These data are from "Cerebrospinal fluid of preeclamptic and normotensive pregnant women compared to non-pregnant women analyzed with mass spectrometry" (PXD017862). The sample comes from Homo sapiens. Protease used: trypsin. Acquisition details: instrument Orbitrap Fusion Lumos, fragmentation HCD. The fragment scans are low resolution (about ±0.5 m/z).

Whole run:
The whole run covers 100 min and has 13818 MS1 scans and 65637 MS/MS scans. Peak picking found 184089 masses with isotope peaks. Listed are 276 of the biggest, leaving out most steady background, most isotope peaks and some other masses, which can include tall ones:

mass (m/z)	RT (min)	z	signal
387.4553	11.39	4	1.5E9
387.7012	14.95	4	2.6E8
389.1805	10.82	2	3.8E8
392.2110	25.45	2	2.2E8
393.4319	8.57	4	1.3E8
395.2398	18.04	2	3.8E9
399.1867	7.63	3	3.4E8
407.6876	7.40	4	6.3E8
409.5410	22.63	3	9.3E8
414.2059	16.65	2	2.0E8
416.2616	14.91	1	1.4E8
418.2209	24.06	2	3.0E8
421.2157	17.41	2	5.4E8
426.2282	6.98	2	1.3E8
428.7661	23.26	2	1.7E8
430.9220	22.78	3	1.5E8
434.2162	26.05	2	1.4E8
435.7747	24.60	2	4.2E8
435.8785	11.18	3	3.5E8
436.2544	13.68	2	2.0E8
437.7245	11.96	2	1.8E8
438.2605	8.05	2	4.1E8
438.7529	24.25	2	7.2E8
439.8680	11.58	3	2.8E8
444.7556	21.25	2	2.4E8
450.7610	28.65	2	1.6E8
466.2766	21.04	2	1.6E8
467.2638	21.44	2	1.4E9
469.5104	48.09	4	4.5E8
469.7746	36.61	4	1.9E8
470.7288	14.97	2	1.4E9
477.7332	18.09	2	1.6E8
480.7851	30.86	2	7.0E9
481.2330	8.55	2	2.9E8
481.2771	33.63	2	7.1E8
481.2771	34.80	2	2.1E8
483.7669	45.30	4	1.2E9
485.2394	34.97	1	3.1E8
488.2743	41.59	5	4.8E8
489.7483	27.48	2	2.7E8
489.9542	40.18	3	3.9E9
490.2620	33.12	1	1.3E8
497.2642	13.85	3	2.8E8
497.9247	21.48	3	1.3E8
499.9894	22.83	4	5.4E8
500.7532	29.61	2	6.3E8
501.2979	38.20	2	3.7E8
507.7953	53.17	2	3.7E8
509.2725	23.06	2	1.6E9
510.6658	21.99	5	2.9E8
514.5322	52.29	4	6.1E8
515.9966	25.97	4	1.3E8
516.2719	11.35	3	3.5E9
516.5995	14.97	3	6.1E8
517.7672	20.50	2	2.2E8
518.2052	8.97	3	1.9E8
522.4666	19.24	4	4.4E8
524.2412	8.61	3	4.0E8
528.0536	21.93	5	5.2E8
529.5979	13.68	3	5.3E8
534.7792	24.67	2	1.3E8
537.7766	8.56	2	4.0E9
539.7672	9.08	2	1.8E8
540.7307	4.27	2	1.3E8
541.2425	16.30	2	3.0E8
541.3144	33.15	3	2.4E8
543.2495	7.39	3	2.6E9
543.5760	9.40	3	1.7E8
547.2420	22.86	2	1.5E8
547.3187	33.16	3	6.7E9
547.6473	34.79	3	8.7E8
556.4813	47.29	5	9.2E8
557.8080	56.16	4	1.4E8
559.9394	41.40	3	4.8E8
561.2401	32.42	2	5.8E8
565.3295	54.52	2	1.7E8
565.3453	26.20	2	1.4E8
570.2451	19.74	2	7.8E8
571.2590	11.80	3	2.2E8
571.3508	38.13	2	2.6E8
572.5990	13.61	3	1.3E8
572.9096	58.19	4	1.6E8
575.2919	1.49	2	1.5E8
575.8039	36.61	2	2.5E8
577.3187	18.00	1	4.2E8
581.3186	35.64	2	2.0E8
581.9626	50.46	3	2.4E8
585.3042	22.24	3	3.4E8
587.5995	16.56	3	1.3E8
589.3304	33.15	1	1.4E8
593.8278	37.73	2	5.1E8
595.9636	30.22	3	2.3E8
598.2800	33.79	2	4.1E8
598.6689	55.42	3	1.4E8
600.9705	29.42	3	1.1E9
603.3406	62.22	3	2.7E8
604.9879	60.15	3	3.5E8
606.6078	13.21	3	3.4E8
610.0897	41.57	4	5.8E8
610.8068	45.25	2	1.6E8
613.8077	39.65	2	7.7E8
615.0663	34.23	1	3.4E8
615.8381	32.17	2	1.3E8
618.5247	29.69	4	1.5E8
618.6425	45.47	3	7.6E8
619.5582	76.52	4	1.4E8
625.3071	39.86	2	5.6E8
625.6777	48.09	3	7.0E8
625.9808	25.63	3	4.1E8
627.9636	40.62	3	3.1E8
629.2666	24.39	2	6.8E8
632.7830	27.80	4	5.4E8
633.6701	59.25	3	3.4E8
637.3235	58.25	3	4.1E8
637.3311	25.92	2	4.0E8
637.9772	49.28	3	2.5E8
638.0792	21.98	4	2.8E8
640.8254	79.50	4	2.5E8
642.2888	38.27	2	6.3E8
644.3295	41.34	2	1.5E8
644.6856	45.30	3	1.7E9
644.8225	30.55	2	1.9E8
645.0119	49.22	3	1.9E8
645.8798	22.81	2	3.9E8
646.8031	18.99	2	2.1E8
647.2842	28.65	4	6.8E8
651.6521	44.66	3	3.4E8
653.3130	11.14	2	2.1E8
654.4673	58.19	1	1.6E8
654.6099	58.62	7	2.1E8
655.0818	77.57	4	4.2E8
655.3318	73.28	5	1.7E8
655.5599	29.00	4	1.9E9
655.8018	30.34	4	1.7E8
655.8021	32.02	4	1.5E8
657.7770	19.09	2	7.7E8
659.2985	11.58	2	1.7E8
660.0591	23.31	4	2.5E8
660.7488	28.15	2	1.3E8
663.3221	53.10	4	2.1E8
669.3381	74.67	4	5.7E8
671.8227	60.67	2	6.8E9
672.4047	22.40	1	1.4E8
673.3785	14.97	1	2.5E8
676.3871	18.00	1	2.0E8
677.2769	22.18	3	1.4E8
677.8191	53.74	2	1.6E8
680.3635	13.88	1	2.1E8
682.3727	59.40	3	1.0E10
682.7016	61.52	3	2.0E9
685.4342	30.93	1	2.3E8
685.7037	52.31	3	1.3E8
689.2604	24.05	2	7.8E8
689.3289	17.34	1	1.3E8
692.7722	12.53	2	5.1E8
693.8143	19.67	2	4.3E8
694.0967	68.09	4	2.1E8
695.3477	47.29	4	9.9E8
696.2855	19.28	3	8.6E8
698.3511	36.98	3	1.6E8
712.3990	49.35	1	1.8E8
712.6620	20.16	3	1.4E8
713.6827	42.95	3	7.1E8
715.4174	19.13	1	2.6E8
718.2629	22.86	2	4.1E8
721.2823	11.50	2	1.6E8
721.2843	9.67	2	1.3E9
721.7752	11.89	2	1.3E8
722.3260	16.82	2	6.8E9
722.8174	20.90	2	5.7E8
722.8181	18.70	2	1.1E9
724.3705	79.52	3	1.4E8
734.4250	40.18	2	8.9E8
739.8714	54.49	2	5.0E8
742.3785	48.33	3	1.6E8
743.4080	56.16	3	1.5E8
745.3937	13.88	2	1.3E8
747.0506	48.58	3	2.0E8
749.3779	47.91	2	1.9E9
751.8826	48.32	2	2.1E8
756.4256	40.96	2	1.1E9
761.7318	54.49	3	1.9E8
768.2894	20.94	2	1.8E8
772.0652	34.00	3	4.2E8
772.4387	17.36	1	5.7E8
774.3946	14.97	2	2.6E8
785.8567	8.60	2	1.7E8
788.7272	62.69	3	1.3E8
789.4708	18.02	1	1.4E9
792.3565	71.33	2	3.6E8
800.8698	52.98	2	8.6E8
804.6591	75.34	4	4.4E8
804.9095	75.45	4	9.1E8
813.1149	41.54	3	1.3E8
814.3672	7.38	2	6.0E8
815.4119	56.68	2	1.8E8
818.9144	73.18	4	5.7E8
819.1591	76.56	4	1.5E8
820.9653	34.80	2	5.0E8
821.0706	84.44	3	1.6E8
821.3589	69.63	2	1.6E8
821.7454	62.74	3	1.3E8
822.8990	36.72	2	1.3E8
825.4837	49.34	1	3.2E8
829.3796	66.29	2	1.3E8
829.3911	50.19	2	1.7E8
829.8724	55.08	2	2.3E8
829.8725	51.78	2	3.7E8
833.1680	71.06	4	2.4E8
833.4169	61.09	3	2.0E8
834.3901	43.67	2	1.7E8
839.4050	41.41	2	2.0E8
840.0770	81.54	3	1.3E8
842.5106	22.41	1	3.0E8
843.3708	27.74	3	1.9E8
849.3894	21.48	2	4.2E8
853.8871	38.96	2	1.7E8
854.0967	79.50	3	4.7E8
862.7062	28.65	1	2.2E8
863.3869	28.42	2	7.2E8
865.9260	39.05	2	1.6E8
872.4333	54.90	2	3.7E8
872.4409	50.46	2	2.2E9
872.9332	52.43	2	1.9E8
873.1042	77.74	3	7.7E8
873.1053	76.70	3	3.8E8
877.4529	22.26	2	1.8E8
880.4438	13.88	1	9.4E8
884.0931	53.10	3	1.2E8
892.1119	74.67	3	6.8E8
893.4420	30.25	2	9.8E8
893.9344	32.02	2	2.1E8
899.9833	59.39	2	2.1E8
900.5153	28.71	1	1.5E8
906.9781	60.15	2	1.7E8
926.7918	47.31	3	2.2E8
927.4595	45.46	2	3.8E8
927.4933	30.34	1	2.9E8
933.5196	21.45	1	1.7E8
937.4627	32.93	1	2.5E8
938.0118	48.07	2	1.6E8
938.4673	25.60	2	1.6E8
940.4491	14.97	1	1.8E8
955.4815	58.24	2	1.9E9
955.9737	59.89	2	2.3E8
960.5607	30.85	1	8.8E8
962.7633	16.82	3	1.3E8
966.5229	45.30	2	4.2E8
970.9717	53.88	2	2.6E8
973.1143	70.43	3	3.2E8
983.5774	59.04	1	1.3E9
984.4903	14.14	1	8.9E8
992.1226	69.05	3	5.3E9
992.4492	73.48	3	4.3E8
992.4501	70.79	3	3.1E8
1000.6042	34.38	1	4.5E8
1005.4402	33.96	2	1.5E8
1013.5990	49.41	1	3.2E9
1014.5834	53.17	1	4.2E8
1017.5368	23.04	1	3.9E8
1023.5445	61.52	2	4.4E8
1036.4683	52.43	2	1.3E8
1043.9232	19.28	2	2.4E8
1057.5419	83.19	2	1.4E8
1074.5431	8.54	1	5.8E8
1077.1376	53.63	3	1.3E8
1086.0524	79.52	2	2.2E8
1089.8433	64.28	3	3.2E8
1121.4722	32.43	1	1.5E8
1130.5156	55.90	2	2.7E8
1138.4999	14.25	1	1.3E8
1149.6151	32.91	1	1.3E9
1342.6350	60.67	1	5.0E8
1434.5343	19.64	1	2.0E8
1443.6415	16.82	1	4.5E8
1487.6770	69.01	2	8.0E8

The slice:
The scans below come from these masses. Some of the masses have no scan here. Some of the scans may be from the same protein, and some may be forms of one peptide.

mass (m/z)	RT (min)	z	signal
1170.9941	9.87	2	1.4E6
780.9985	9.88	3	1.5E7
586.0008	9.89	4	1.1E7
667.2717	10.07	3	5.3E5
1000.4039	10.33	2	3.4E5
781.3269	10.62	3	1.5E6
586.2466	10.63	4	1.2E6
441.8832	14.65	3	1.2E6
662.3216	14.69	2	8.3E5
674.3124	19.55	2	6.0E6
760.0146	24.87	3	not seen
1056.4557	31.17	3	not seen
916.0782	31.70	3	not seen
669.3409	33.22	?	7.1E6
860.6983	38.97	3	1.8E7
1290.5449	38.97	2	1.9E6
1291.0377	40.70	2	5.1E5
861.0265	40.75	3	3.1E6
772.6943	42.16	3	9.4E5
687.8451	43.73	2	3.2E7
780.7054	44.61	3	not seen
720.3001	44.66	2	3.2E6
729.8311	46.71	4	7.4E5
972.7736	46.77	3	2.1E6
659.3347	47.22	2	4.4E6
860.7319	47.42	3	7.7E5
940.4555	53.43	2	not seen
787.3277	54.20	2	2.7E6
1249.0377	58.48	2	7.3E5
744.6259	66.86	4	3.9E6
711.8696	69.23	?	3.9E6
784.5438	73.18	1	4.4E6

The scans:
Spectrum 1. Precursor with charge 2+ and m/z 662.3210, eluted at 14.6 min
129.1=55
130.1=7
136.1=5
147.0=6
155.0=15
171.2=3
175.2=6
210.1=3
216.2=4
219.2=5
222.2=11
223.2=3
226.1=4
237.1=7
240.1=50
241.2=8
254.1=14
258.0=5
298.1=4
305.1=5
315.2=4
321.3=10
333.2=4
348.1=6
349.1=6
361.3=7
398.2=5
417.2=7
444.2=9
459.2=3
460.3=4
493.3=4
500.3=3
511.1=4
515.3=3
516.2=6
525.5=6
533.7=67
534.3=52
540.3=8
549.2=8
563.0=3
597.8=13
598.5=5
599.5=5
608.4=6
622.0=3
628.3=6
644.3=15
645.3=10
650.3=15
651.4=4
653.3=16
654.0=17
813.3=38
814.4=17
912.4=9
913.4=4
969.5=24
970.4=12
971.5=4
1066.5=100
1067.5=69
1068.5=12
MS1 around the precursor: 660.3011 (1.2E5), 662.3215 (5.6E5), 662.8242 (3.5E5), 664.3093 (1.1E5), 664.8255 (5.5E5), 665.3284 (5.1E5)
Peak assignments: 175.2 y1+ +R, 549.2 y4+ +N[Deamidated]VC[Carbamidomethyl], 650.3 y5+ +T, 813.3 y6+ +Y, 912.4 y7+ +V, 969.5 y8+ +G, 1066.5 y9+ +P, 533.7 y9++, 597.8 y10++ +K, 258.0 b2+ +EK, 417.2 y3-NH3+, 240.1 b2-H2O+, 493.3 b5-H2O+, 653.3 p-H2O++, 136.1 imm. Y, 651.4 y5+ 13C, 814.4 y6+ 13C, 913.4 y7+ 13C, 970.4 y8+ 13C, 1067.5 y9+ 13C
Proposed sequence: EKPGVYTN[Deamidated]VC[Carbamidomethyl]R (confidence 0.98)
Source protein: Kallikrein-6 (KLK6, Q92876)

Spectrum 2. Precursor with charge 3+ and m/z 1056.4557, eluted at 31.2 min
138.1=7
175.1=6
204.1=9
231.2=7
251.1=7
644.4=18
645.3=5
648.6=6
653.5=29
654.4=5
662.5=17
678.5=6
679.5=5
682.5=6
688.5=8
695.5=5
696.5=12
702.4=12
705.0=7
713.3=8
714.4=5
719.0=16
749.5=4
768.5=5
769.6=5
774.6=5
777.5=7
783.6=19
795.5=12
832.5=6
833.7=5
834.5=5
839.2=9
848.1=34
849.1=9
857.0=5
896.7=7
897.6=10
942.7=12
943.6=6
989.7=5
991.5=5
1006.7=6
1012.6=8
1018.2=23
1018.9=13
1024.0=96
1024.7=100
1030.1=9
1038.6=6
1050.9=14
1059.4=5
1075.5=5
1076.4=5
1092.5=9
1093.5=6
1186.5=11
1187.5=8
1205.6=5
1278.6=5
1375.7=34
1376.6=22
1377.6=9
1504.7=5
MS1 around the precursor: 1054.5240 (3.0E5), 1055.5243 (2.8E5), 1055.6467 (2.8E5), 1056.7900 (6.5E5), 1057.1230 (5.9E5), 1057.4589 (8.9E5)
Peak assignments: 175.1 y1+ +R, 678.5 y5+, 749.5 y6+ +A, 991.5 y8+ +QN, 1092.5 y9+ +T, 1278.6 y11+ +GE, 1375.7 y12+ +P, 688.5 y12++, 1504.7 y13+ +E, 1006.7 y17++, 644.4 b6+, 832.5 b14++, 1038.6 b18++, 1075.5 y9-NH3+, 713.3 b7-H3PO4+, 1186.5 b11-H3PO4+, 662.5 b12-H3PO4++, 702.4 b12-H2O++, 719.0 b13-H3PO4++, 783.6 b14-H3PO4++, 848.1 b15-H3PO4++, 989.7 b18-H3PO4++, 774.6 b21-H3PO4+++, 942.7 y16++ or y24+++, 1024.0 p-H3PO4+++, 1050.9 p-H2O+++, 645.3 b6+ 13C, 1093.5 y9+ 13C, 1187.5 b11-H3PO4+ 13C, 1376.6 y12+ 13C
Proposed sequence: GERGEDS[Phospho]SEEKHLEEPGETQNAFLNER (confidence 0.50) / GERGEDSS[Phospho]EEKHLEEPGETQNAFLNER (confidence 0.40)
Positional isomers that this scan does not fully resolve.
Source protein: Secretogranin-1 (CHGB, P05060)

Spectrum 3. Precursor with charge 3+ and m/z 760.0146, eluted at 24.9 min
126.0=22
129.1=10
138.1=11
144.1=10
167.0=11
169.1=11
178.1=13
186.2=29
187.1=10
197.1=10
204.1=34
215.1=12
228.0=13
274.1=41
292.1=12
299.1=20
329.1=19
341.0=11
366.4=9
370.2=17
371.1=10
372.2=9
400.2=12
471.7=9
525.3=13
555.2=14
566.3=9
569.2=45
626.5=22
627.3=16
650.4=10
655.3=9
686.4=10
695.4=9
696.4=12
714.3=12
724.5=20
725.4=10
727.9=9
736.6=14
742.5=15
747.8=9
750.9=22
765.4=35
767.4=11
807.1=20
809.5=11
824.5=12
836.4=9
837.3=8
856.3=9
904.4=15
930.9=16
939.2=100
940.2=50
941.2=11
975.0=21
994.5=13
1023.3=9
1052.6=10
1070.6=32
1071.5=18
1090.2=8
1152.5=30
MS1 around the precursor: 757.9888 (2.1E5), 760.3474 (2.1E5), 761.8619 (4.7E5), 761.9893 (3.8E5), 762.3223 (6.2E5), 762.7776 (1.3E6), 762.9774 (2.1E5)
Peak assignments: 274.1 y4++, 1070.6 y9+, 939.2 y16++, 975.0 y17++ +A, 215.1 b2+ +VD, 329.1 b3+ +N, 400.2 b4+ +A, 197.1 b2-H2O+, 1071.5 y9+ 13C
Proposed sequence: VDNAPDQQN[Deamidated]SHPDLAQEEIR picked at isotope +1 (confidence 0.20) / VDNAPDQ[Deamidated]QNSHPDLAQEEIR[Deamidated] (confidence 0.10) / VDNAPDQ[Deamidated]Q[Deamidated]NSHPDLAQEEIR (confidence 0.10) / VDNAPDQ[Deamidated]QN[Deamidated]SHPDLAQEEIR (confidence 0.10)
Source protein: Contactin-associated protein-like 2 (CNTNAP2, Q9UHC6), if the peptide is right

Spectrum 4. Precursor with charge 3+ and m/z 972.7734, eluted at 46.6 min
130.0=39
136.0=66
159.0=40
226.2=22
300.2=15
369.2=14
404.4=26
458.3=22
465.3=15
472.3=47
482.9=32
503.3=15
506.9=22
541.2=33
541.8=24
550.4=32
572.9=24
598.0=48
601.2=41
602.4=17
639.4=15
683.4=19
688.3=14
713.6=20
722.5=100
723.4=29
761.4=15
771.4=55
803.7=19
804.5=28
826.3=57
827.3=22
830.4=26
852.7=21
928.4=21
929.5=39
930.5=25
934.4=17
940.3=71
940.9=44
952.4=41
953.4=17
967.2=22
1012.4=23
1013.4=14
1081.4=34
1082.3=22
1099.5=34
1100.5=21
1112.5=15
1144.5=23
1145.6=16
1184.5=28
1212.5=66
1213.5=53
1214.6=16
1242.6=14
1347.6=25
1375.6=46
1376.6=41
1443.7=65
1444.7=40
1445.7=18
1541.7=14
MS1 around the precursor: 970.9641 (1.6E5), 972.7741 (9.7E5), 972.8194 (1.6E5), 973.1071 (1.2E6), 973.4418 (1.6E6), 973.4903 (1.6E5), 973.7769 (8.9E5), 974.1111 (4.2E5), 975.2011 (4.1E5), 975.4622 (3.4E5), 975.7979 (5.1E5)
Peak assignments: 404.4 y3+ +KTR, 503.3 y4+ +V, 761.4 y6+ +EE, 928.4 y7+ +S[Phospho], 1242.6 y10+ +SQV, 1541.7 y13+ +PSD, 771.4 y13++, 852.7 y14++ +Y, 472.3 b4+, 601.2 b5+ +E, 826.3 b7+ +PQ, 1012.4 b8+ +W, 506.9 b8++, 1099.5 b9+ +S, 550.4 b9++, 1212.5 b10+ +L, 1375.6 b11+ +Y, 688.3 b11++, 830.4 y7-H3PO4+, 929.5 y8-H3PO4+, 572.9 y10-H3PO4++, 1443.7 y13-H3PO4+, 1347.6 a11+, 722.5 y13-H3PO4++ or y12++, 940.3 p-H3PO4+++, 136.0 imm. Y, 159.0 imm. W, 602.4 b5+ 13C, 827.3 b7+ 13C, 930.5 y8-H3PO4+ 13C, 1013.4 b8+ 13C, 1100.5 b9+ 13C, 1213.5 b10+ 13C, 1376.6 b11+ 13C
Proposed sequence: ERADEPQWSLYPSDSQVS[Phospho]EEVKTR (confidence 0.98)
Source protein: Secretogranin-1 (CHGB, P05060)

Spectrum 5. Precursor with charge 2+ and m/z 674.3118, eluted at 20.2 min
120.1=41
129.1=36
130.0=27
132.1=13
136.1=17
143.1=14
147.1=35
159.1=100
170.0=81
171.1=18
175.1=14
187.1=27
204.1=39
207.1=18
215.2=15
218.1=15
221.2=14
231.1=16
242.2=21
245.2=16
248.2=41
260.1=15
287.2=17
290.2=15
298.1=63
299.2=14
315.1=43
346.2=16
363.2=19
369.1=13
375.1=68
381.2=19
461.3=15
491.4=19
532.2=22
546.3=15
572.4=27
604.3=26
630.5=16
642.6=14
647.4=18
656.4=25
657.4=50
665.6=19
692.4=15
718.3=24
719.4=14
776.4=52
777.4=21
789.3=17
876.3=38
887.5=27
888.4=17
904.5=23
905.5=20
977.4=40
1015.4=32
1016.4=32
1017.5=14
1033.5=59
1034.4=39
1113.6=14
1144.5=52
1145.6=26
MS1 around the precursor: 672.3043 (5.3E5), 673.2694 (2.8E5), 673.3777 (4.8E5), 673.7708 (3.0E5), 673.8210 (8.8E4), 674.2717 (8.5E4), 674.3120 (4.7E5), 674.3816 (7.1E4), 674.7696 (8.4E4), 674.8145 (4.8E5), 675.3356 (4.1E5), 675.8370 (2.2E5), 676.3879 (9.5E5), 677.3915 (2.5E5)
Peak assignments: 147.1 y1+ +K, 248.2 y2+ +T, 363.2 y3+ +D, 491.4 y4+ +Q, 604.3 y5+ +L, 719.4 y6+ +D, 776.4 y7+ +G, 905.5 y8+ +Q[Deamidated], 1033.5 y9+ +Q, 315.1 b2+ +WQ, 129.1 y1-H2O+, 298.1 b2-NH3+, 287.2 a2+, 572.4 b4+ or y10-H2O++, 777.4 y7+ 13C, 1034.4 y9+ 13C
Proposed sequence: WQQQ[Deamidated]GDLQDTK (confidence 0.55) / WQQ[Deamidated]QGDLQDTK (confidence 0.40)
Positional isomers that this scan does not fully resolve.
Source protein: Secretogranin-1 (CHGB, P05060)

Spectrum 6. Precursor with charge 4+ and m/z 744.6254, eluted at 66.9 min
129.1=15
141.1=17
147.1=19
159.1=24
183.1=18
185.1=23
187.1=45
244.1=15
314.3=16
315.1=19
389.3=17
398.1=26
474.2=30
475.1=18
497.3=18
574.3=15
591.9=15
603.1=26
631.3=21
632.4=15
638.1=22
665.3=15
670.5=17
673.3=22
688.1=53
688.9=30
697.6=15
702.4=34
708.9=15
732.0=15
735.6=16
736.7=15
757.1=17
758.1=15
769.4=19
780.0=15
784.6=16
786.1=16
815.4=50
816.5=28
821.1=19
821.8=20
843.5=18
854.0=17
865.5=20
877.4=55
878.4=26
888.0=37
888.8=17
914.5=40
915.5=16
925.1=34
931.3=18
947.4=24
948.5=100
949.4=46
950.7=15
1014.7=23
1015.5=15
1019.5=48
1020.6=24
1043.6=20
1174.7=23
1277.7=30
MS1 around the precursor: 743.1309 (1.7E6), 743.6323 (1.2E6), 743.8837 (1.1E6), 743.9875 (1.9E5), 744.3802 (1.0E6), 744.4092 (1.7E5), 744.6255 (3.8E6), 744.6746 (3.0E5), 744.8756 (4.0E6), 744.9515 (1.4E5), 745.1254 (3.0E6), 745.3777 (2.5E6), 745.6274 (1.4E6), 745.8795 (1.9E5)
Peak assignments: 147.1 y1+ +K, 389.3 y3+ +LQ[Deamidated], 631.3 y5+ +LE, 877.4 y7+ +MD, 948.5 y8+ +A, 1019.5 y9+ +A, 1174.7 y20++, 888.0 y23+++ +TVL, 187.1 b2+ +AD, 315.1 b3+ +Q, 865.5 b15++, 1014.7 b18++ +NLA, 129.1 y1-H2O+, 398.1 b4-H2O+, 497.3 b5-H2O+, 735.6 b13-H2O++, 159.1 a2+, 878.4 y7+ 13C, 949.4 y8+ 13C, 1020.6 y9+ 13C
Proposed sequence: ADQTVLTEDEKKELENLAAMDLELQ[Deamidated]K (confidence 0.98)
Source protein: Secretogranin-1 (CHGB, P05060)

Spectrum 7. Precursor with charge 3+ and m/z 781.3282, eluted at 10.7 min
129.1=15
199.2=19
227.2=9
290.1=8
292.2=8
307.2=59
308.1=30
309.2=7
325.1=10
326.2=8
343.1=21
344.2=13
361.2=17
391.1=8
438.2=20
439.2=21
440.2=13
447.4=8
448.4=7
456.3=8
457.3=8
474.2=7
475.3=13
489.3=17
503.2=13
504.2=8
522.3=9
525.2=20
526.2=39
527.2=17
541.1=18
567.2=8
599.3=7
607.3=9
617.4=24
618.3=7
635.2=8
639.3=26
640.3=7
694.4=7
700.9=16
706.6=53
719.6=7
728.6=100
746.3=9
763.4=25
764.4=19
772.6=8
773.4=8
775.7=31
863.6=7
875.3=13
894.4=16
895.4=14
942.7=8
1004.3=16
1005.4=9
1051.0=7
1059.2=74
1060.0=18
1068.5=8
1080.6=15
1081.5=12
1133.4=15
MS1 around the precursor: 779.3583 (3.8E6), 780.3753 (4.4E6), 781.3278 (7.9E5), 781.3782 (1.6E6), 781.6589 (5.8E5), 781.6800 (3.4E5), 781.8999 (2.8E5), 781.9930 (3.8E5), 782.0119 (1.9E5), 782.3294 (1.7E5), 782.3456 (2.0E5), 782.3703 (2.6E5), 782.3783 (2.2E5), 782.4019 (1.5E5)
Peak assignments: 361.2 y3+ +GER, 489.3 y4+ +K, 617.4 y5+ +Q, 894.4 y7+ +NY, 1080.6 y9+ +GE, 541.1 y9++, 746.3 b6+, 875.3 b7+ +E, 438.2 b7++, 1004.3 b8+ +E, 1133.4 b9+ +E, 567.2 b9++, 343.1 y3-H2O+, 599.3 y5-H2O+, 763.4 y6-NH3+, 474.2 a4+, 775.7 p-H2O+++, 618.3 y5+ 13C, 1005.4 b8+ 13C, 1081.5 y9+ 13C
Proposed sequence: SQ[Deamidated]REDEEEEEGENYQKGER (confidence 0.85)
Source protein: Secretogranin-1 (CHGB, P05060)

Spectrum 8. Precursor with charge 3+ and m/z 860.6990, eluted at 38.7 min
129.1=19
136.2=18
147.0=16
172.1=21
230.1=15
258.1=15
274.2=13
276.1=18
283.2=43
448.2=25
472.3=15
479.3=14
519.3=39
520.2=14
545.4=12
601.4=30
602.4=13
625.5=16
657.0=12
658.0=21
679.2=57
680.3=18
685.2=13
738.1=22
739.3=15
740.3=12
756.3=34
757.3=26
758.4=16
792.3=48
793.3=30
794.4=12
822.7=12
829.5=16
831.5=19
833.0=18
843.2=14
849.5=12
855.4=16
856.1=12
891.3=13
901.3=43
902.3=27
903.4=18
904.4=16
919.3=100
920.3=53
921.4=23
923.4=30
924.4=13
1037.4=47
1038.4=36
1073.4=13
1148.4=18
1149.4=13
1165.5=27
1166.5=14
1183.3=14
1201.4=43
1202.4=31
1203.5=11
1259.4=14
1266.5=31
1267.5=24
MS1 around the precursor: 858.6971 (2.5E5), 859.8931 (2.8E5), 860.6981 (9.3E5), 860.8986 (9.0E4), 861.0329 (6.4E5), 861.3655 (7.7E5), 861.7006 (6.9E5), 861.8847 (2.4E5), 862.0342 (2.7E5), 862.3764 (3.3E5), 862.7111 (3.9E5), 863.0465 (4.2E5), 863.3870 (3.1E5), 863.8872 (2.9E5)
Peak assignments: 147.0 y1+ +K, 276.1 y2+ +E, 448.2 y4+ +GD, 519.3 y5+ +A, 679.2 y6+ +C[Carbamidomethyl], 792.3 y7+ +L, 923.4 y8+ +M, 1037.4 y9+ +N, 1165.5 y10+ +Q, 1266.5 y11+ +T, 831.5 y15++, 685.2 b5+, 756.3 b6+ +A, 919.3 b7+ +Y, 1073.4 b9+ +PG, 1201.4 b10+ +Q, 601.4 b10++, 658.0 b11++ +I, 829.5 b14++ +TQN, 258.1 y2-H2O+, 1148.4 y10-NH3+, 738.1 b6-H2O+, 901.3 b7-H2O+, 1183.3 b10-H2O+, 891.3 a7+, 136.2 imm. Y, 520.2 y5+ 13C, 680.3 y6+ 13C, 793.3 y7+ 13C, 902.3 b7-H2O+ 13C, 920.3 b7+ 13C, 924.4 y8+ 13C, 1038.4 y9+ 13C, 1149.4 y10-NH3+ 13C, 1166.5 y10+ 13C, 1202.4 b10+ 13C, 1267.5 y11+ 13C
Proposed sequence: EEC[Carbamidomethyl]EHAYPGQITQNMLC[Carbamidomethyl]AGDEK (confidence 0.99)
Source protein: Kallikrein-6 (KLK6, Q92876)

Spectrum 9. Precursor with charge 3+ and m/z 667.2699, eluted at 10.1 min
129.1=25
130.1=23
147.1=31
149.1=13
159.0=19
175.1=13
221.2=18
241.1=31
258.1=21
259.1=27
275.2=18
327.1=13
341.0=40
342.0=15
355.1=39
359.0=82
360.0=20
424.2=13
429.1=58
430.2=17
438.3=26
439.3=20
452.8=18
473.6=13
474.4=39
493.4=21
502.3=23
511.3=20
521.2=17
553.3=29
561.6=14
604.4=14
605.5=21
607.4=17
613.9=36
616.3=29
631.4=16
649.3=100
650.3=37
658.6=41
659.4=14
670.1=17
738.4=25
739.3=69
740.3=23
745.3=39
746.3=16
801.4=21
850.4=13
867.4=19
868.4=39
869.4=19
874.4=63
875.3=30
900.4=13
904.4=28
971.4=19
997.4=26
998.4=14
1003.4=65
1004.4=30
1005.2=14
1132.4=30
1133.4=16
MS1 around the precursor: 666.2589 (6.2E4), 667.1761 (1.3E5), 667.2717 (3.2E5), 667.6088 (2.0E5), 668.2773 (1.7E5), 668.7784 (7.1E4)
Peak assignments: 147.1 y1+ +K, 275.2 y2+ +Q, 438.3 y3+ +Y, 553.3 y4+ +N[Deamidated], 739.3 y6+ +GE, 868.4 y7+ +E, 997.4 y8+ +E, 616.3 b5+, 745.3 b6+ +E, 874.4 b7+ +E, 1003.4 b8+ +E, 502.3 b8++, 1132.4 b9+ +E, 631.4 b10++ +E, 129.1 y1-H2O+, 493.4 b8-H2O++, 740.3 y6+ 13C, 746.3 b6+ 13C, 869.4 y7+ 13C, 875.3 b7+ 13C, 998.4 y8+ 13C, 1004.4 b8+ 13C, 1133.4 b9+ 13C
Proposed sequence: SQREDEEEEEGEN[Deamidated]YQK (confidence 0.65) / SQREDEEEEEGENYQ[Deamidated]K (confidence 0.20)
Positional isomers that this scan does not fully resolve.
Source protein: Secretogranin-1 (CHGB, P05060)

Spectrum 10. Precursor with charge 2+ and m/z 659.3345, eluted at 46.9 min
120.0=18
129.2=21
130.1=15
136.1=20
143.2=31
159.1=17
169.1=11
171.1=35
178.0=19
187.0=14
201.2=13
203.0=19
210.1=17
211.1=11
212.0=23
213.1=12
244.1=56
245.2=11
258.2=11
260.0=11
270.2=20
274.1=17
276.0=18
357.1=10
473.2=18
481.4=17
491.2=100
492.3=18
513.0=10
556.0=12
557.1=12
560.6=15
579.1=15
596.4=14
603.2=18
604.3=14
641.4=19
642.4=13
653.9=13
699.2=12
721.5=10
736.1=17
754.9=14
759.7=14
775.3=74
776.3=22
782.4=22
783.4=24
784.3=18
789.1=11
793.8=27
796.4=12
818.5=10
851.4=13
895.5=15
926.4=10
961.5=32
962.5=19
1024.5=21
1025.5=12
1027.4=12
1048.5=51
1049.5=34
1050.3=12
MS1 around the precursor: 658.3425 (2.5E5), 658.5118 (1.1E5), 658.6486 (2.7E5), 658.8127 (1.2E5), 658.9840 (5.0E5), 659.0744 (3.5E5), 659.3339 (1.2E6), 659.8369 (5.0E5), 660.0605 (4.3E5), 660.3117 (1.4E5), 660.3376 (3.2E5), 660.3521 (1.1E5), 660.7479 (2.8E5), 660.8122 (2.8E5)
Peak assignments: 491.2 y5+, 604.3 y6+ +I, 775.3 y8+ +GN, 961.5 y9+ +W, 481.4 y9++, 1048.5 y10+ +S, 171.1 b2+ +GL, 270.2 b3+ +V, 357.1 b4+ +S, 1027.4 b10+, 274.1 y3-NH3+, 473.2 y5-H2O+, 143.2 a2+, 159.1 imm. W, 492.3 y5+ 13C, 776.3 y8+ 13C, 962.5 y9+ 13C, 1049.5 y10+ 13C
Proposed sequence: GLVSWGNIPCGSK (confidence 0.99)
Source protein: Kallikrein-6 (KLK6, Q92876)

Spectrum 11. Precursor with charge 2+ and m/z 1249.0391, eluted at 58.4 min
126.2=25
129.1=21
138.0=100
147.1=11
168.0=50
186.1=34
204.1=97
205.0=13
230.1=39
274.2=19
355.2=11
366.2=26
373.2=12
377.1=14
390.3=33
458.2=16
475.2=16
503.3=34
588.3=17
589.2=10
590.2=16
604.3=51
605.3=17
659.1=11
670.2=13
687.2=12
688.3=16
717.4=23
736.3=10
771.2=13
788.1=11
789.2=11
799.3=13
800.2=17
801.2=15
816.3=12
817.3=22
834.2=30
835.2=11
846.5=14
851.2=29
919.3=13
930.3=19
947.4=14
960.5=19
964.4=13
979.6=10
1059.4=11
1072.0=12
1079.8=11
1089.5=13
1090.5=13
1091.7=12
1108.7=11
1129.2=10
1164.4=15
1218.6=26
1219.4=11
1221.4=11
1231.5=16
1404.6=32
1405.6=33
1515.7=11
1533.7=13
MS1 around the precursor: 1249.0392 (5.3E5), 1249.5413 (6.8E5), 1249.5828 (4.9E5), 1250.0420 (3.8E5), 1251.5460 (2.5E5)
Peak assignments: 147.1 y1+ +K, 390.3 y3+ +NE, 503.3 y4+ +L, 604.3 y5+ +T, 717.4 y6+ +L, 846.5 y7+ +E, 960.5 y8+ +N, 1089.5 y9+ +E, 1218.6 y10+ +E, 1404.6 y12+ +GE, 1533.7 y13+ +E, 230.1 b2+ +DN, 475.2 b4+ +MN, 590.2 b5+ +D, 851.2 b7+ +NF, 964.4 b8+ +L, 129.1 y1-H2O+, 373.2 y3-NH3+, 1515.7 y13-H2O+, 458.2 b4-NH3+, 687.2 b6-NH3+, 834.2 b7-NH3+, 947.4 b8-NH3+, 605.3 y5+ 13C, 835.2 b7-NH3+ 13C, 1219.4 y10+ 13C, 1405.6 y12+ 13C
Proposed sequence: DNMNDNFLEGEEENELTLNEK (confidence 0.99)
Source protein: Secretogranin-1 (CHGB, P05060)

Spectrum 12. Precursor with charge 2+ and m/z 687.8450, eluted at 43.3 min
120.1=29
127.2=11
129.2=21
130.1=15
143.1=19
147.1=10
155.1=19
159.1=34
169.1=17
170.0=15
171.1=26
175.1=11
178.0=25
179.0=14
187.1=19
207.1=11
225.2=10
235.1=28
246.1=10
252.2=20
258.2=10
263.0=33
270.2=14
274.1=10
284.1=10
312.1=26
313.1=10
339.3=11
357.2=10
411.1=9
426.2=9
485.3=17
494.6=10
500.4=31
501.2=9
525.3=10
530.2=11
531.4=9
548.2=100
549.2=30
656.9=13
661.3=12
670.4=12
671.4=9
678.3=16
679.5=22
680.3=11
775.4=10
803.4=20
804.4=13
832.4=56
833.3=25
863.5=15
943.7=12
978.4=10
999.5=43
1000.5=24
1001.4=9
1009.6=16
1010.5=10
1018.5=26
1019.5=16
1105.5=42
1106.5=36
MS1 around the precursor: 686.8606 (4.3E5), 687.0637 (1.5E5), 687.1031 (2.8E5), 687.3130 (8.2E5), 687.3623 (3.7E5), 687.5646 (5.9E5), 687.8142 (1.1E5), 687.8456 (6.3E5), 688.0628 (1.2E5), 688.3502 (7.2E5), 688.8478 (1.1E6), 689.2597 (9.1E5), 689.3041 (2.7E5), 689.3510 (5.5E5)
Relative to scan 10, the neutral mass is about 57.02 Da heavier. Recurring here: that scan's b2+, b3+ and b4+. Shifted by that mass: scan 10's y5+ to 548.2, y6+ to 661.3, y8+ to 832.4, y9+ to 1018.5, y10+ to 1105.5.
Peak assignments: 147.1 y1+ +K, 548.2 y5+, 661.3 y6+ +I, 775.4 y7+ +N, 832.4 y8+ +G, 1018.5 y9+ +W, 1105.5 y10+ +S, 171.1 b2+ +GL, 270.2 b3+ +V, 357.2 b4+ +S, 274.1 y3-NH3+, 530.2 y5-H2O+, 252.2 b3-H2O+, 339.3 b4-H2O+, 525.3 b5-H2O+, 143.1 a2+, 159.1 imm. W, 549.2 y5+ 13C, 833.3 y8+ 13C, 1019.5 y9+ 13C, 1106.5 y10+ 13C
Proposed sequence: GLVSWGNIPC[Carbamidomethyl]GSK (confidence 0.99)
Source protein: Kallikrein-6 (KLK6, Q92876)

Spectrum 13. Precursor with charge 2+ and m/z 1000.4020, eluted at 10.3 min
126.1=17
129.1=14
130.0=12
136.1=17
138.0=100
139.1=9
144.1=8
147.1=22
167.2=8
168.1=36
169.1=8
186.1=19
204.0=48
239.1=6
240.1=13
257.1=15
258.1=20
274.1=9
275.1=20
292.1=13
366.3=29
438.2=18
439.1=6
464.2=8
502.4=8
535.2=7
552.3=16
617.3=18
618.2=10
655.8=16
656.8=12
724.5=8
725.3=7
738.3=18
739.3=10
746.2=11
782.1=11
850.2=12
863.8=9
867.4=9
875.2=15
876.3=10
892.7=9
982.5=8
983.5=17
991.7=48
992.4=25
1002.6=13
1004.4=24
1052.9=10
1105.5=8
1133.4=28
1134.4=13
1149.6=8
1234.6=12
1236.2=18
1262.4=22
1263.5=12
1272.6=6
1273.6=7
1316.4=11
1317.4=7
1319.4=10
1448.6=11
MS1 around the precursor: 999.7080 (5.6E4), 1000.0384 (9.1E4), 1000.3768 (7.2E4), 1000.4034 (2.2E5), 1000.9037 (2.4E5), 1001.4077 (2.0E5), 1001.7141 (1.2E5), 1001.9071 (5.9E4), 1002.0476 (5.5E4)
Relative to scan 7, the neutral mass is about 342.17 Da lighter. The peaks in common include scan 7's b6+, b7+, b8+ and b9+. Moved by the same mass: scan 7's y4+ to 147.1 (y1+ here), y5+ to 275.1 (y2+ here), y7+ to 552.3 (y4+ here), y9+ to 738.3 (y6+ here).
Peak assignments: 147.1 y1+ +K, 275.1 y2+ +Q, 438.2 y3+ +Y, 552.3 y4+ +N, 738.3 y6+ +GE, 867.4 y7+ +E, 502.4 b4+, 617.3 b5+ +D, 746.2 b6+ +E, 875.2 b7+ +E, 1004.4 b8+ +E, 1133.4 b9+ +E, 1262.4 b10+ +E, 1319.4 b11+ +G, 1448.6 b12+ +E, 129.1 y1-H2O+, 257.1 y2-H2O+, 258.1 y2-NH3+, 535.2 y4-NH3+, 991.7 p-H2O++, 136.1 imm. Y, 439.1 y3+ 13C, 739.3 y6+ 13C, 876.3 b7+ 13C, 1134.4 b9+ 13C, 1263.5 b10+ 13C
Proposed sequence: SQ[Deamidated]REDEEEEEGENYQK (confidence 0.95)
Source protein: Secretogranin-1 (CHGB, P05060)

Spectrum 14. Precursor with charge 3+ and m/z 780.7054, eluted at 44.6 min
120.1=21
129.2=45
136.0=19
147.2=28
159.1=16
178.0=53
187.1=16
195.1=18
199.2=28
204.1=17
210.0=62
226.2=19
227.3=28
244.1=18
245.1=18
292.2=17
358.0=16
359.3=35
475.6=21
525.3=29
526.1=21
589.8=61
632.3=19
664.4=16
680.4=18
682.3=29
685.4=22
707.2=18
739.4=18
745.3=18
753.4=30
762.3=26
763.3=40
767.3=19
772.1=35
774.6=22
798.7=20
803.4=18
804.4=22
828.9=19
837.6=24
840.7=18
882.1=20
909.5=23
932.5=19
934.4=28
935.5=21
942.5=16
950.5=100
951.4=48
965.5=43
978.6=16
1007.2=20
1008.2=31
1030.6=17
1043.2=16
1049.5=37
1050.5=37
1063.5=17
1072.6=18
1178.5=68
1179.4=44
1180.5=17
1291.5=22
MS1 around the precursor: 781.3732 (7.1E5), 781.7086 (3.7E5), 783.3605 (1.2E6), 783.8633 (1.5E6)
Peak assignments: 147.2 y1+ +K, 359.3 y3+ +PD, 950.5 y9+, 1049.5 y10+ +V, 525.3 y10++, 882.1 y16++, 934.4 b10+, 1063.5 b11+ +E, 1178.5 b12+ +D, 589.8 b12++, 1291.5 b13+ +I, 129.2 y1-H2O+, 632.3 y5-H2O+, 932.5 y9-H2O+, 803.4 b9-H2O+, 804.4 b9-NH3+, 244.1 y2-H2O+ or y4++, 120.1 imm. F, 136.0 imm. Y, 935.5 b10+ 13C, 951.4 y9+ 13C, 1179.4 b12+ 13C
Proposed sequence: GGGGFSDKDLEDIVGGGEYKPDK (confidence 0.90)
Source protein: CD99 antigen-like protein 2 (CD99L2, Q8TCZ2)

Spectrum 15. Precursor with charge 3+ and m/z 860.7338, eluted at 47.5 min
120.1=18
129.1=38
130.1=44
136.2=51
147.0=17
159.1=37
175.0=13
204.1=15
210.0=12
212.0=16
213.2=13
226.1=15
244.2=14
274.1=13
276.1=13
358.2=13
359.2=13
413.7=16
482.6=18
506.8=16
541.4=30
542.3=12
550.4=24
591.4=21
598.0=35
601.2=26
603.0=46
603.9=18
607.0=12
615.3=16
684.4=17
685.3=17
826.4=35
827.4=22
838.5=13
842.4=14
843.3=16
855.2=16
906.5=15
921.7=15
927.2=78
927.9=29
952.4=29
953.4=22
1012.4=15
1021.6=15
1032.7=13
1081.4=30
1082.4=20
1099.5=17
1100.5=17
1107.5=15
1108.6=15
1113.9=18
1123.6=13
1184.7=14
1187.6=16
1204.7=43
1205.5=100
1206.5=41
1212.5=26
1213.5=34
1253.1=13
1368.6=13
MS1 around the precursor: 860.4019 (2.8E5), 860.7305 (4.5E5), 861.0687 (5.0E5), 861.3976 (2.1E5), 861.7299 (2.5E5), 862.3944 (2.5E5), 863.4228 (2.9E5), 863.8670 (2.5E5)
Relative to scan 4, this peptide measures about 336.12 Da lighter. Recurring here: scan 4's b5+, b7+, b8+, b8++, b9+, b9++ and b10+. Moved by the same mass, divided by the ion's charge: that scan's y10+ to 906.5 (y8+ here), y13+ to 1205.5 (y11+ here), y13++ to 603.0 (y11++ here).
Peak assignments: 147.0 y1+ +K, 591.4 y5+, 906.5 y8+ +SQ[Deamidated]V, 1021.6 y9+ +D, 1205.5 y11+ +PS, 603.0 y11++, 1368.6 y12+ +Y, 601.2 b5+, 826.4 b7+ +PQ, 413.7 b7++, 1012.4 b8+ +W, 506.8 b8++, 1099.5 b9+ +S, 550.4 b9++, 1212.5 b10+ +L, 607.0 b10++, 129.1 y1-H2O+, 130.1 y1-NH3+, 358.2 y3-NH3+, 1187.6 y11-H2O+, 1081.4 b9-H2O+, 136.2 imm. Y, 159.1 imm. W, 827.4 b7+ 13C, 1206.5 y11+ 13C
Proposed sequence: ERADEPQWSLYPSDSQ[Deamidated]VSEEVK (confidence 0.65) / ERADEPQWSLYPSDSQVSEEVK picked at isotope +1 (confidence 0.30)
The extra dalton could be deamidation or an isotope peak.
Source protein: Secretogranin-1 (CHGB, P05060)

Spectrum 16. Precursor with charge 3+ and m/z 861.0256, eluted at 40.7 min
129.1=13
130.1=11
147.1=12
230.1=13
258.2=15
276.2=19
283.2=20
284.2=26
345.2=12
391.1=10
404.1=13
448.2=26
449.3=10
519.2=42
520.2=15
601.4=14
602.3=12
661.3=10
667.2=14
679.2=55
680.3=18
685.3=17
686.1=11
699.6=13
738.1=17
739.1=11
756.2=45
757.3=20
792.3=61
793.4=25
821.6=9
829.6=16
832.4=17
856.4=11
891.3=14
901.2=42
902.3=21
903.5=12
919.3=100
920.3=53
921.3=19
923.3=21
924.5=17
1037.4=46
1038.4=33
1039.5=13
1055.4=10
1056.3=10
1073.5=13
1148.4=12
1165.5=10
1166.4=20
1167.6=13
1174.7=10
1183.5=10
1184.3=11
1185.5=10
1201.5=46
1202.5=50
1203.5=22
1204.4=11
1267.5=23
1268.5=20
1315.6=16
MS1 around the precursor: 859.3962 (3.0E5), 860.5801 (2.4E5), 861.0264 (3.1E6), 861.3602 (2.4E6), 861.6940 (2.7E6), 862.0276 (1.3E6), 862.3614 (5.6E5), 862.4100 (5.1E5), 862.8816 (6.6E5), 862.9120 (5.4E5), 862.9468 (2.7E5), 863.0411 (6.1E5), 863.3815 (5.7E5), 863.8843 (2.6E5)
Peak assignments: 147.1 y1+ +K, 276.2 y2+ +E, 391.1 y3+ +D, 448.2 y4+ +G, 519.2 y5+ +A, 679.2 y6+ +C[Carbamidomethyl], 792.3 y7+ +L, 923.3 y8+ +M, 1037.4 y9+ +N, 1166.4 y10+ +Q[Deamidated], 1267.5 y11+ +T, 685.3 b5+, 756.2 b6+ +A, 919.3 b7+ +Y, 1201.5 b10+ +PGQ, 601.4 b10++, 129.1 y1-H2O+, 258.2 y2-H2O+, 1148.4 y10-H2O+, 667.2 b5-H2O+, 738.1 b6-H2O+, 901.2 b7-H2O+, 1055.4 b9-H2O+, 1184.3 b10-NH3+, 891.3 a7+, 449.3 y4+ 13C, 520.2 y5+ 13C, 680.3 y6+ 13C, 757.3 b6+ 13C, 793.4 y7+ 13C, 902.3 b7-H2O+ 13C, 920.3 b7+ 13C, 1038.4 y9+ 13C, 1167.6 y10+ 13C, 1185.5 b10-NH3+ 13C, 1268.5 y11+ 13C
Proposed sequence: EEC[Carbamidomethyl]EHAYPGQITQ[Deamidated]NMLC[Carbamidomethyl]AGDEK (confidence 0.45) / EEC[Carbamidomethyl]EHAYPGQ[Deamidated]ITQNMLC[Carbamidomethyl]AGDEK (confidence 0.25) / EEC[Carbamidomethyl]EHAYPGQITQN[Deamidated]MLC[Carbamidomethyl]AGDEK (confidence 0.20)
Positional isomers that this scan does not fully resolve.
Source protein: Kallikrein-6 (KLK6, Q92876)

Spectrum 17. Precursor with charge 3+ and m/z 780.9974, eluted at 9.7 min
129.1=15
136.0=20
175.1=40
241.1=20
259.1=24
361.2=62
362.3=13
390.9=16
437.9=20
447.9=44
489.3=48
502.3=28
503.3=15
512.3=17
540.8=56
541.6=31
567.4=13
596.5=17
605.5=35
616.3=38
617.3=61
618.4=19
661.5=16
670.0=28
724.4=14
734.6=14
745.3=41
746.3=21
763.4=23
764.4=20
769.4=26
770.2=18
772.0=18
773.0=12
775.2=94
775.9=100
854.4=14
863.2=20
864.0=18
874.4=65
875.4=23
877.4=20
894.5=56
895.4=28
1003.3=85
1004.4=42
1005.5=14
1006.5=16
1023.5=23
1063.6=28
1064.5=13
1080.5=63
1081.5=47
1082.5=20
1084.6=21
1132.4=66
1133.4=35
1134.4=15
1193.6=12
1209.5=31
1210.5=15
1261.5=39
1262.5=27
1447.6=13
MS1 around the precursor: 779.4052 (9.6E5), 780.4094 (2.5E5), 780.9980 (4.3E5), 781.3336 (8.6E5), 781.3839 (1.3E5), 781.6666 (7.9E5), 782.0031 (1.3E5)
Relative to scan 7, the neutral mass is about 0.99 Da lighter. The peaks in common include that scan's b7++, y3+, y4+, y5+, y7+, y9+ and y9++.
Peak assignments: 175.1 y1+ +R, 361.2 y3+ +GE, 489.3 y4+ +K, 617.3 y5+ +Q, 390.9 y6++ +Y, 894.5 y7+ +N, 447.9 y7++, 1023.5 y8+ +E, 512.3 y8++, 1080.5 y9+ +G, 540.8 y9++, 1209.5 y10+ +E, 605.5 y10++, 670.0 y11++ +E, 734.6 y12++ +E, 1063.6 y17++, 616.3 b5+, 745.3 b6+ +E, 874.4 b7+ +E, 437.9 b7++, 1003.3 b8+ +E, 502.3 b8++, 1132.4 b9+ +E, 1261.5 b10+ +E, 1447.6 b12+ +GE, 724.4 b12++, 763.4 y6-NH3+, 877.4 y7-NH3+, 1006.5 y8-NH3+, 863.2 b14++ or y14++, 775.2 p-H2O+++, 136.0 imm. Y, 362.3 y3+ 13C, 618.4 y5+ 13C, 746.3 b6+ 13C, 875.4 b7+ 13C, 895.4 y7+ 13C, 1004.4 b8+ 13C, 1081.5 y9+ 13C, 1133.4 b9+ 13C, 1210.5 y10+ 13C, 1262.5 b10+ 13C
Proposed sequence: SQREDEEEEEGENYQKGER (confidence 0.99)
Source protein: Secretogranin-1 (CHGB, P05060)

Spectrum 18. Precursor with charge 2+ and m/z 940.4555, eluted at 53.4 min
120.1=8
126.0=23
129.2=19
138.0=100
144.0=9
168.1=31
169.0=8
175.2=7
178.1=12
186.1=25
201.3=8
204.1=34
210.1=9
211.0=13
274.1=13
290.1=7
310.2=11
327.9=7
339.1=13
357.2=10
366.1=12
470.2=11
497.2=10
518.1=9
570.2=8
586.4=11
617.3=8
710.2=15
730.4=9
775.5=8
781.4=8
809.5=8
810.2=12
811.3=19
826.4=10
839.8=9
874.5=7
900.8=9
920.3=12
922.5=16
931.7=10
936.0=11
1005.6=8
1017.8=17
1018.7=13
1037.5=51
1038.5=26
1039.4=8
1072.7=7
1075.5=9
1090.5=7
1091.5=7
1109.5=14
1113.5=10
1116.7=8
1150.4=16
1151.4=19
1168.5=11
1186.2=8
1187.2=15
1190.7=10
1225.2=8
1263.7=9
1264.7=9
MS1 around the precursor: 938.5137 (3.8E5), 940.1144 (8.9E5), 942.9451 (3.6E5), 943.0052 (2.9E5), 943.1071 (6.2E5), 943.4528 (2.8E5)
Peak assignments: 175.2 y1+ +R, 811.3 y7+, 1037.5 y9+ +PE, 1150.4 y10+ +L, 1263.7 y11+ +L, 290.1 b2+ +C[Carbamidomethyl]Q[Deamidated], 518.1 b4+ +LD, 617.3 b5+ +V, 730.4 b6+ +L, 826.4 b7-NH3+, 922.5 b8-H2O+ or y8-H2O+, 931.7 p-H2O++, 1038.5 y9+ 13C, 1264.7 y11+ 13C
Proposed sequence: C[Carbamidomethyl]Q[Deamidated]LDVLLPEPNC[Carbamidomethyl]PAPR (confidence 0.90)
Source protein: CCN family member 3 (CCN3, P48745)

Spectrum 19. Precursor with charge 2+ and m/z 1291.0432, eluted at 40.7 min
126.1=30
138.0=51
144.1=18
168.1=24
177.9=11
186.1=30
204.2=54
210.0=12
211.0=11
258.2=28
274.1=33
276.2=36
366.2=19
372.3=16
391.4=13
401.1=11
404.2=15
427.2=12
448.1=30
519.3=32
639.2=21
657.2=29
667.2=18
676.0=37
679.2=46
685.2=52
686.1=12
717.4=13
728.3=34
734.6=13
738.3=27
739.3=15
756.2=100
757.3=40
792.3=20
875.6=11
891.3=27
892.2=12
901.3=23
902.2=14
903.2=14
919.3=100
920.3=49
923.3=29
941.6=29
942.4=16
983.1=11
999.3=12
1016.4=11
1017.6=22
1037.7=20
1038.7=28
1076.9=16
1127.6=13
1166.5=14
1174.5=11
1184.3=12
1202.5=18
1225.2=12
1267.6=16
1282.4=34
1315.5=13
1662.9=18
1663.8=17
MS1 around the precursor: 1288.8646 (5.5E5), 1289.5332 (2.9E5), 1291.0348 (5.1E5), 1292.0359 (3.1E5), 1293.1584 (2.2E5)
Peak assignments: 276.2 y2+ +EK, 448.1 y4+ +GD, 519.3 y5+ +A, 679.2 y6+ +C[Carbamidomethyl], 792.3 y7+ +L, 923.3 y8+ +M, 1166.5 y10+ +Q[Deamidated]N, 1267.6 y11+ +T, 1662.9 y15+, 1017.6 y18++ +HAY, 685.2 b5+, 756.2 b6+ +A, 919.3 b7+ +Y, 1016.4 b8+ +P, 258.2 y2-H2O+, 401.1 b3-H2O+, 667.2 b5-H2O+, 738.3 b6-H2O+, 901.3 b7-H2O+, 1184.3 b10-NH3+, 657.2 a5+, 728.3 a6+, 891.3 a7+, 1282.4 p-H2O++, 686.1 b5+ 13C, 739.3 b6-H2O+ 13C, 757.3 b6+ 13C, 902.2 b7-H2O+ 13C, 920.3 b7+ 13C, 1663.8 y15+ 13C
Proposed sequence: EEC[Carbamidomethyl]EHAYPGQITQ[Deamidated]NMLC[Carbamidomethyl]AGDEK (confidence 0.35) / EEC[Carbamidomethyl]EHAYPGQ[Deamidated]ITQNMLC[Carbamidomethyl]AGDEK (confidence 0.30) / EEC[Carbamidomethyl]EHAYPGQITQN[Deamidated]MLC[Carbamidomethyl]AGDEK (confidence 0.20)
Positional isomers that this scan does not fully resolve.
Source protein: Kallikrein-6 (KLK6, Q92876)

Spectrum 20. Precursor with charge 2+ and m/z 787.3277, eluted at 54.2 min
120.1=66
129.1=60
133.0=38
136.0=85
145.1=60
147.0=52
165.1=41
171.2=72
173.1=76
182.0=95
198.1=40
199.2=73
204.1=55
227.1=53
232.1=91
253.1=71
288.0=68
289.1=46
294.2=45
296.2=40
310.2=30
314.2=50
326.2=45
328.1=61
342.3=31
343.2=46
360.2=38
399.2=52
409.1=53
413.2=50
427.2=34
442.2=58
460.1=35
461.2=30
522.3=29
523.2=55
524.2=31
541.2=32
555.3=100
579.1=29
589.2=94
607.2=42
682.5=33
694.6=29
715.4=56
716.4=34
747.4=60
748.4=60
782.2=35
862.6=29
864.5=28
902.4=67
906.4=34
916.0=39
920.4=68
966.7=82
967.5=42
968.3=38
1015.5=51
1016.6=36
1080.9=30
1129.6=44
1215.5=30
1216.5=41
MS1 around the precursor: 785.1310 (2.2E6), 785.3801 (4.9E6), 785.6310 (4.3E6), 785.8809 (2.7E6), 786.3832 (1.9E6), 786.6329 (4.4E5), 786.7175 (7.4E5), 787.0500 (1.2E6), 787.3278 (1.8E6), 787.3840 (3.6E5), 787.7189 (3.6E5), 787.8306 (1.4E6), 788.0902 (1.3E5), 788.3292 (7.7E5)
Peak assignments: 182.0 y1+ +Y, 253.1 y2+ +A, 413.2 y3+ +C[Carbamidomethyl], 541.2 y4+ +Q, 173.1 b2+ +TA, 288.0 b3+ +D, 460.1 b5+ +GD, 607.2 b6+ +F, 920.4 b9+ +PDT, 523.2 y4-H2O+, 442.2 b5-H2O+, 589.2 b6-H2O+, 902.4 b9-H2O+, 145.1 a2+, 579.1 a6+, 120.1 imm. F, 136.0 imm. Y
Proposed sequence: TADGDFPDTIQC[Carbamidomethyl]AY (confidence 0.99)
Source protein: Kallikrein-6 (KLK6, Q92876)

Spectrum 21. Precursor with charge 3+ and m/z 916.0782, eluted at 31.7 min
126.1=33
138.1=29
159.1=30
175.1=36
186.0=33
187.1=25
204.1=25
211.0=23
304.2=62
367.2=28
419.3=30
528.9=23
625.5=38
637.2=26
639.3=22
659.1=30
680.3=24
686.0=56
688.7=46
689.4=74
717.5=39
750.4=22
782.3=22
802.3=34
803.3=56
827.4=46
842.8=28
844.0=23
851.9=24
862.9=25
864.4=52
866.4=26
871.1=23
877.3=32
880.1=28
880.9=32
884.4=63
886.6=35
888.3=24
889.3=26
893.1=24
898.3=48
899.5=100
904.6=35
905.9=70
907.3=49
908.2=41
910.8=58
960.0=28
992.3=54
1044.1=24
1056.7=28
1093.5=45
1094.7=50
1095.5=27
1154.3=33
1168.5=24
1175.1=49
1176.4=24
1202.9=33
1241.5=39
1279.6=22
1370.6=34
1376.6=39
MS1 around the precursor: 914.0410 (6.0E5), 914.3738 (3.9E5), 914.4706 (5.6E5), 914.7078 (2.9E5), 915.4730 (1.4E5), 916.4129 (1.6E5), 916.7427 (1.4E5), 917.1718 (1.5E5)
Peak assignments: 175.1 y1+ +R, 304.2 y2+ +E, 419.3 y3+ +N[Deamidated], 750.4 y6+ +AFL, 864.4 y7+ +N, 1093.5 y9+ +TQ, 1279.6 y11+ +GE, 1376.6 y12+ +P, 688.7 y12++, 1241.5 b11+, 1370.6 b12+ +E, 686.0 b12++, 827.4 b15++ +PGE, 159.1 a2+, 680.3 y12-NH3++ or y12-H2O++
Proposed sequence: GEDSSEEKHLEEPGETQNAFLN[Deamidated]ER (confidence 0.90)
Source protein: Secretogranin-1 (CHGB, P05060)

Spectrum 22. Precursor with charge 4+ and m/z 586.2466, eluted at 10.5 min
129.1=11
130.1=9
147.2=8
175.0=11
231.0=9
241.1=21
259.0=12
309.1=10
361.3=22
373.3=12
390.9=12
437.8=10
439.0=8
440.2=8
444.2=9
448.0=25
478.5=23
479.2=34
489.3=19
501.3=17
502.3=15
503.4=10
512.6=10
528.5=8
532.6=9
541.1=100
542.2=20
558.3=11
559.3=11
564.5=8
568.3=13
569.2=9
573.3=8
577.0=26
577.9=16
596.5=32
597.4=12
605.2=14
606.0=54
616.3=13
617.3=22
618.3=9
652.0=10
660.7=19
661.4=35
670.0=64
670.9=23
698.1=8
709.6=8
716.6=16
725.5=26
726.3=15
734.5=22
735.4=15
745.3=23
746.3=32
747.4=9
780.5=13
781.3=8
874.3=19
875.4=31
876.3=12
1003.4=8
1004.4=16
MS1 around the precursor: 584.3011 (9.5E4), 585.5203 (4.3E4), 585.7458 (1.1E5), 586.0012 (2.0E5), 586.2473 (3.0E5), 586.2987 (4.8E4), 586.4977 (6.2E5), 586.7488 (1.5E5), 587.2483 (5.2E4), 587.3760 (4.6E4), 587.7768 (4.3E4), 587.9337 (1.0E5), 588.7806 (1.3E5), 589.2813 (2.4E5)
The same neutral mass as scan 7, in a different charge state and at about the same time. A modification may sit on another residue here, which would move the fragments between the two sites. Shared peaks include scan 7's b7++, y4+, y5+ and y9++.
Peak assignments: 175.0 y1+ +R, 489.3 y4+ +KGE, 617.3 y5+ +Q, 780.5 y6+ +Y, 390.9 y6++, 541.1 y9++ +GEN[Deamidated], 606.0 y10++ +E, 670.0 y11++ +E, 709.6 y17+++, 501.3 b4+, 616.3 b5+ +D, 745.3 b6+ +E, 373.3 b6++, 874.3 b7+ +E, 437.8 b7++, 1003.4 b8+ +E, 361.3 y3+ or y9+++, 661.4 b16+++ or y11-H2O++, 618.3 y5+ 13C, 781.3 y6+ 13C
Proposed sequence: SQREDEEEEEGEN[Deamidated]YQKGER (confidence 0.65) / SQREDEEEEEGENYQ[Deamidated]KGER (confidence 0.20) / SQREDEEEEEGENYQKGER picked at isotope +1 (confidence 0.05)
Source protein: Secretogranin-1 (CHGB, P05060)

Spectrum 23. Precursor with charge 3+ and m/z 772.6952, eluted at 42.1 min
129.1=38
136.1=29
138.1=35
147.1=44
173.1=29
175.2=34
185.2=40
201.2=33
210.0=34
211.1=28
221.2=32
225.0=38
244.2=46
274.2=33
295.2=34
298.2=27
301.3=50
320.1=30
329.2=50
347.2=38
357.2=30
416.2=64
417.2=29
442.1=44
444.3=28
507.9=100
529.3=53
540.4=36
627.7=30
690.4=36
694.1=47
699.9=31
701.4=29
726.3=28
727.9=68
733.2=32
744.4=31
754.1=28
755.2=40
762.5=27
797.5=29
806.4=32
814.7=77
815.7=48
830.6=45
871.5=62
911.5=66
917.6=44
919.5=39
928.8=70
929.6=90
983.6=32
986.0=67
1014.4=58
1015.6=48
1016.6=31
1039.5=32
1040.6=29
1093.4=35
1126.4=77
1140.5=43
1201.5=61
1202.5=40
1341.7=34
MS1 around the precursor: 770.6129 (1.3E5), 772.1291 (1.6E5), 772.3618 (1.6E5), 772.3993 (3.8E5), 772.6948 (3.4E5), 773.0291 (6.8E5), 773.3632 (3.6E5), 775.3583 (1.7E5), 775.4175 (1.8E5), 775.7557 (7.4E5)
Peak assignments: 175.2 y1+ +R, 274.2 y2+ +V, 540.4 y4+ +HE, 726.3 y5+ +W, 911.5 y7+ +GQ, 1140.5 y9+ +ND, 627.7 y10++ +L, 727.9 y13++ +GSG, 814.7 y15++ +SS, 871.5 y16++ +I, 928.8 y17++ +D, 986.0 y18++ +I, 1093.4 y20++ +SQ, 347.2 b3+ +MSQ, 919.5 b9+, 762.5 y14-H2O++
Proposed sequence: MSQIDISSGSGLNDGQWHEVR (confidence 0.99)
Source protein: Contactin-associated protein-like 2 (CNTNAP2, Q9UHC6)

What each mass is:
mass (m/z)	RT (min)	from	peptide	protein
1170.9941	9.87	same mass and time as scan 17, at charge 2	SQREDEEEEEGENYQKGER	CHGB
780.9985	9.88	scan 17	SQREDEEEEEGENYQKGER	CHGB
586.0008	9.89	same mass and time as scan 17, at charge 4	SQREDEEEEEGENYQKGER	CHGB
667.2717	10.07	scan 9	SQREDEEEEEGEN[Deamidated]YQK (site uncertain)	CHGB
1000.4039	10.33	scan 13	SQ[Deamidated]REDEEEEEGENYQK	CHGB
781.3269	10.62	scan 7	SQ[Deamidated]REDEEEEEGENYQKGER	CHGB
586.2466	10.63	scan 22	SQREDEEEEEGEN[Deamidated]YQKGER (modification uncertain)	CHGB
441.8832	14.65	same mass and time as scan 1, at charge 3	EKPGVYTN[Deamidated]VC[Carbamidomethyl]R	KLK6
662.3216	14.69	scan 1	EKPGVYTN[Deamidated]VC[Carbamidomethyl]R	KLK6
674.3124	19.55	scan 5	WQQQ[Deamidated]GDLQDTK (site uncertain)	CHGB
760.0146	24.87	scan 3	VDNAPDQQN[Deamidated]SHPDLAQEEIR picked at isotope +1 (only a guess)	CNTNAP2, if the peptide is right
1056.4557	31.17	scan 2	GERGEDS[Phospho]SEEKHLEEPGETQNAFLNER (site uncertain)	CHGB
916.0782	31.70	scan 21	GEDSSEEKHLEEPGETQNAFLN[Deamidated]ER	CHGB
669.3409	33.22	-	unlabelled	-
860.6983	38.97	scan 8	EEC[Carbamidomethyl]EHAYPGQITQNMLC[Carbamidomethyl]AGDEK	KLK6
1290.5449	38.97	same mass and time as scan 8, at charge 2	EEC[Carbamidomethyl]EHAYPGQITQNMLC[Carbamidomethyl]AGDEK	KLK6
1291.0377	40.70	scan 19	EEC[Carbamidomethyl]EHAYPGQITQ[Deamidated]NMLC[Carbamidomethyl]AGDEK (site uncertain)	KLK6
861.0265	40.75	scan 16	EEC[Carbamidomethyl]EHAYPGQITQ[Deamidated]NMLC[Carbamidomethyl]AGDEK (site uncertain)	KLK6
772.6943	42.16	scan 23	MSQIDISSGSGLNDGQWHEVR	CNTNAP2
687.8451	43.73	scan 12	GLVSWGNIPC[Carbamidomethyl]GSK	KLK6
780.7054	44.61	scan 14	GGGGFSDKDLEDIVGGGEYKPDK	CD99L2
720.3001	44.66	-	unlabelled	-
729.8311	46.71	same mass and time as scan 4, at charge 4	ERADEPQWSLYPSDSQVS[Phospho]EEVKTR	CHGB
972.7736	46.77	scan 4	ERADEPQWSLYPSDSQVS[Phospho]EEVKTR	CHGB
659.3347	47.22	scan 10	GLVSWGNIPCGSK	KLK6
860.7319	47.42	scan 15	ERADEPQWSLYPSDSQ[Deamidated]VSEEVK (uncertain)	CHGB
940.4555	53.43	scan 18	C[Carbamidomethyl]Q[Deamidated]LDVLLPEPNC[Carbamidomethyl]PAPR	CCN3
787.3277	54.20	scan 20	TADGDFPDTIQC[Carbamidomethyl]AY	KLK6
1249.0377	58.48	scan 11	DNMNDNFLEGEEENELTLNEK	CHGB
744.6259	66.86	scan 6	ADQTVLTEDEKKELENLAAMDLELQ[Deamidated]K	CHGB
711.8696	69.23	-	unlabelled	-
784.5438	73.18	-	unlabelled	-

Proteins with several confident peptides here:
- Scans 1, 8, 10, 12, 16, 19 and 20: 4 peptides of Kallikrein-6 (KLK6, Q92876). These scans cover residues 146-159, 166-187 and 209-232 of its 244 residues.
- Scans 2, 4, 5, 6, 7, 9, 11, 13, 15, 17, 21 and 22: 9 peptides of Secretogranin-1 (CHGB, P05060). These scans cover residues 132-155, 160-202, 483-493, 540-560 and 643-668 of its 677 residues.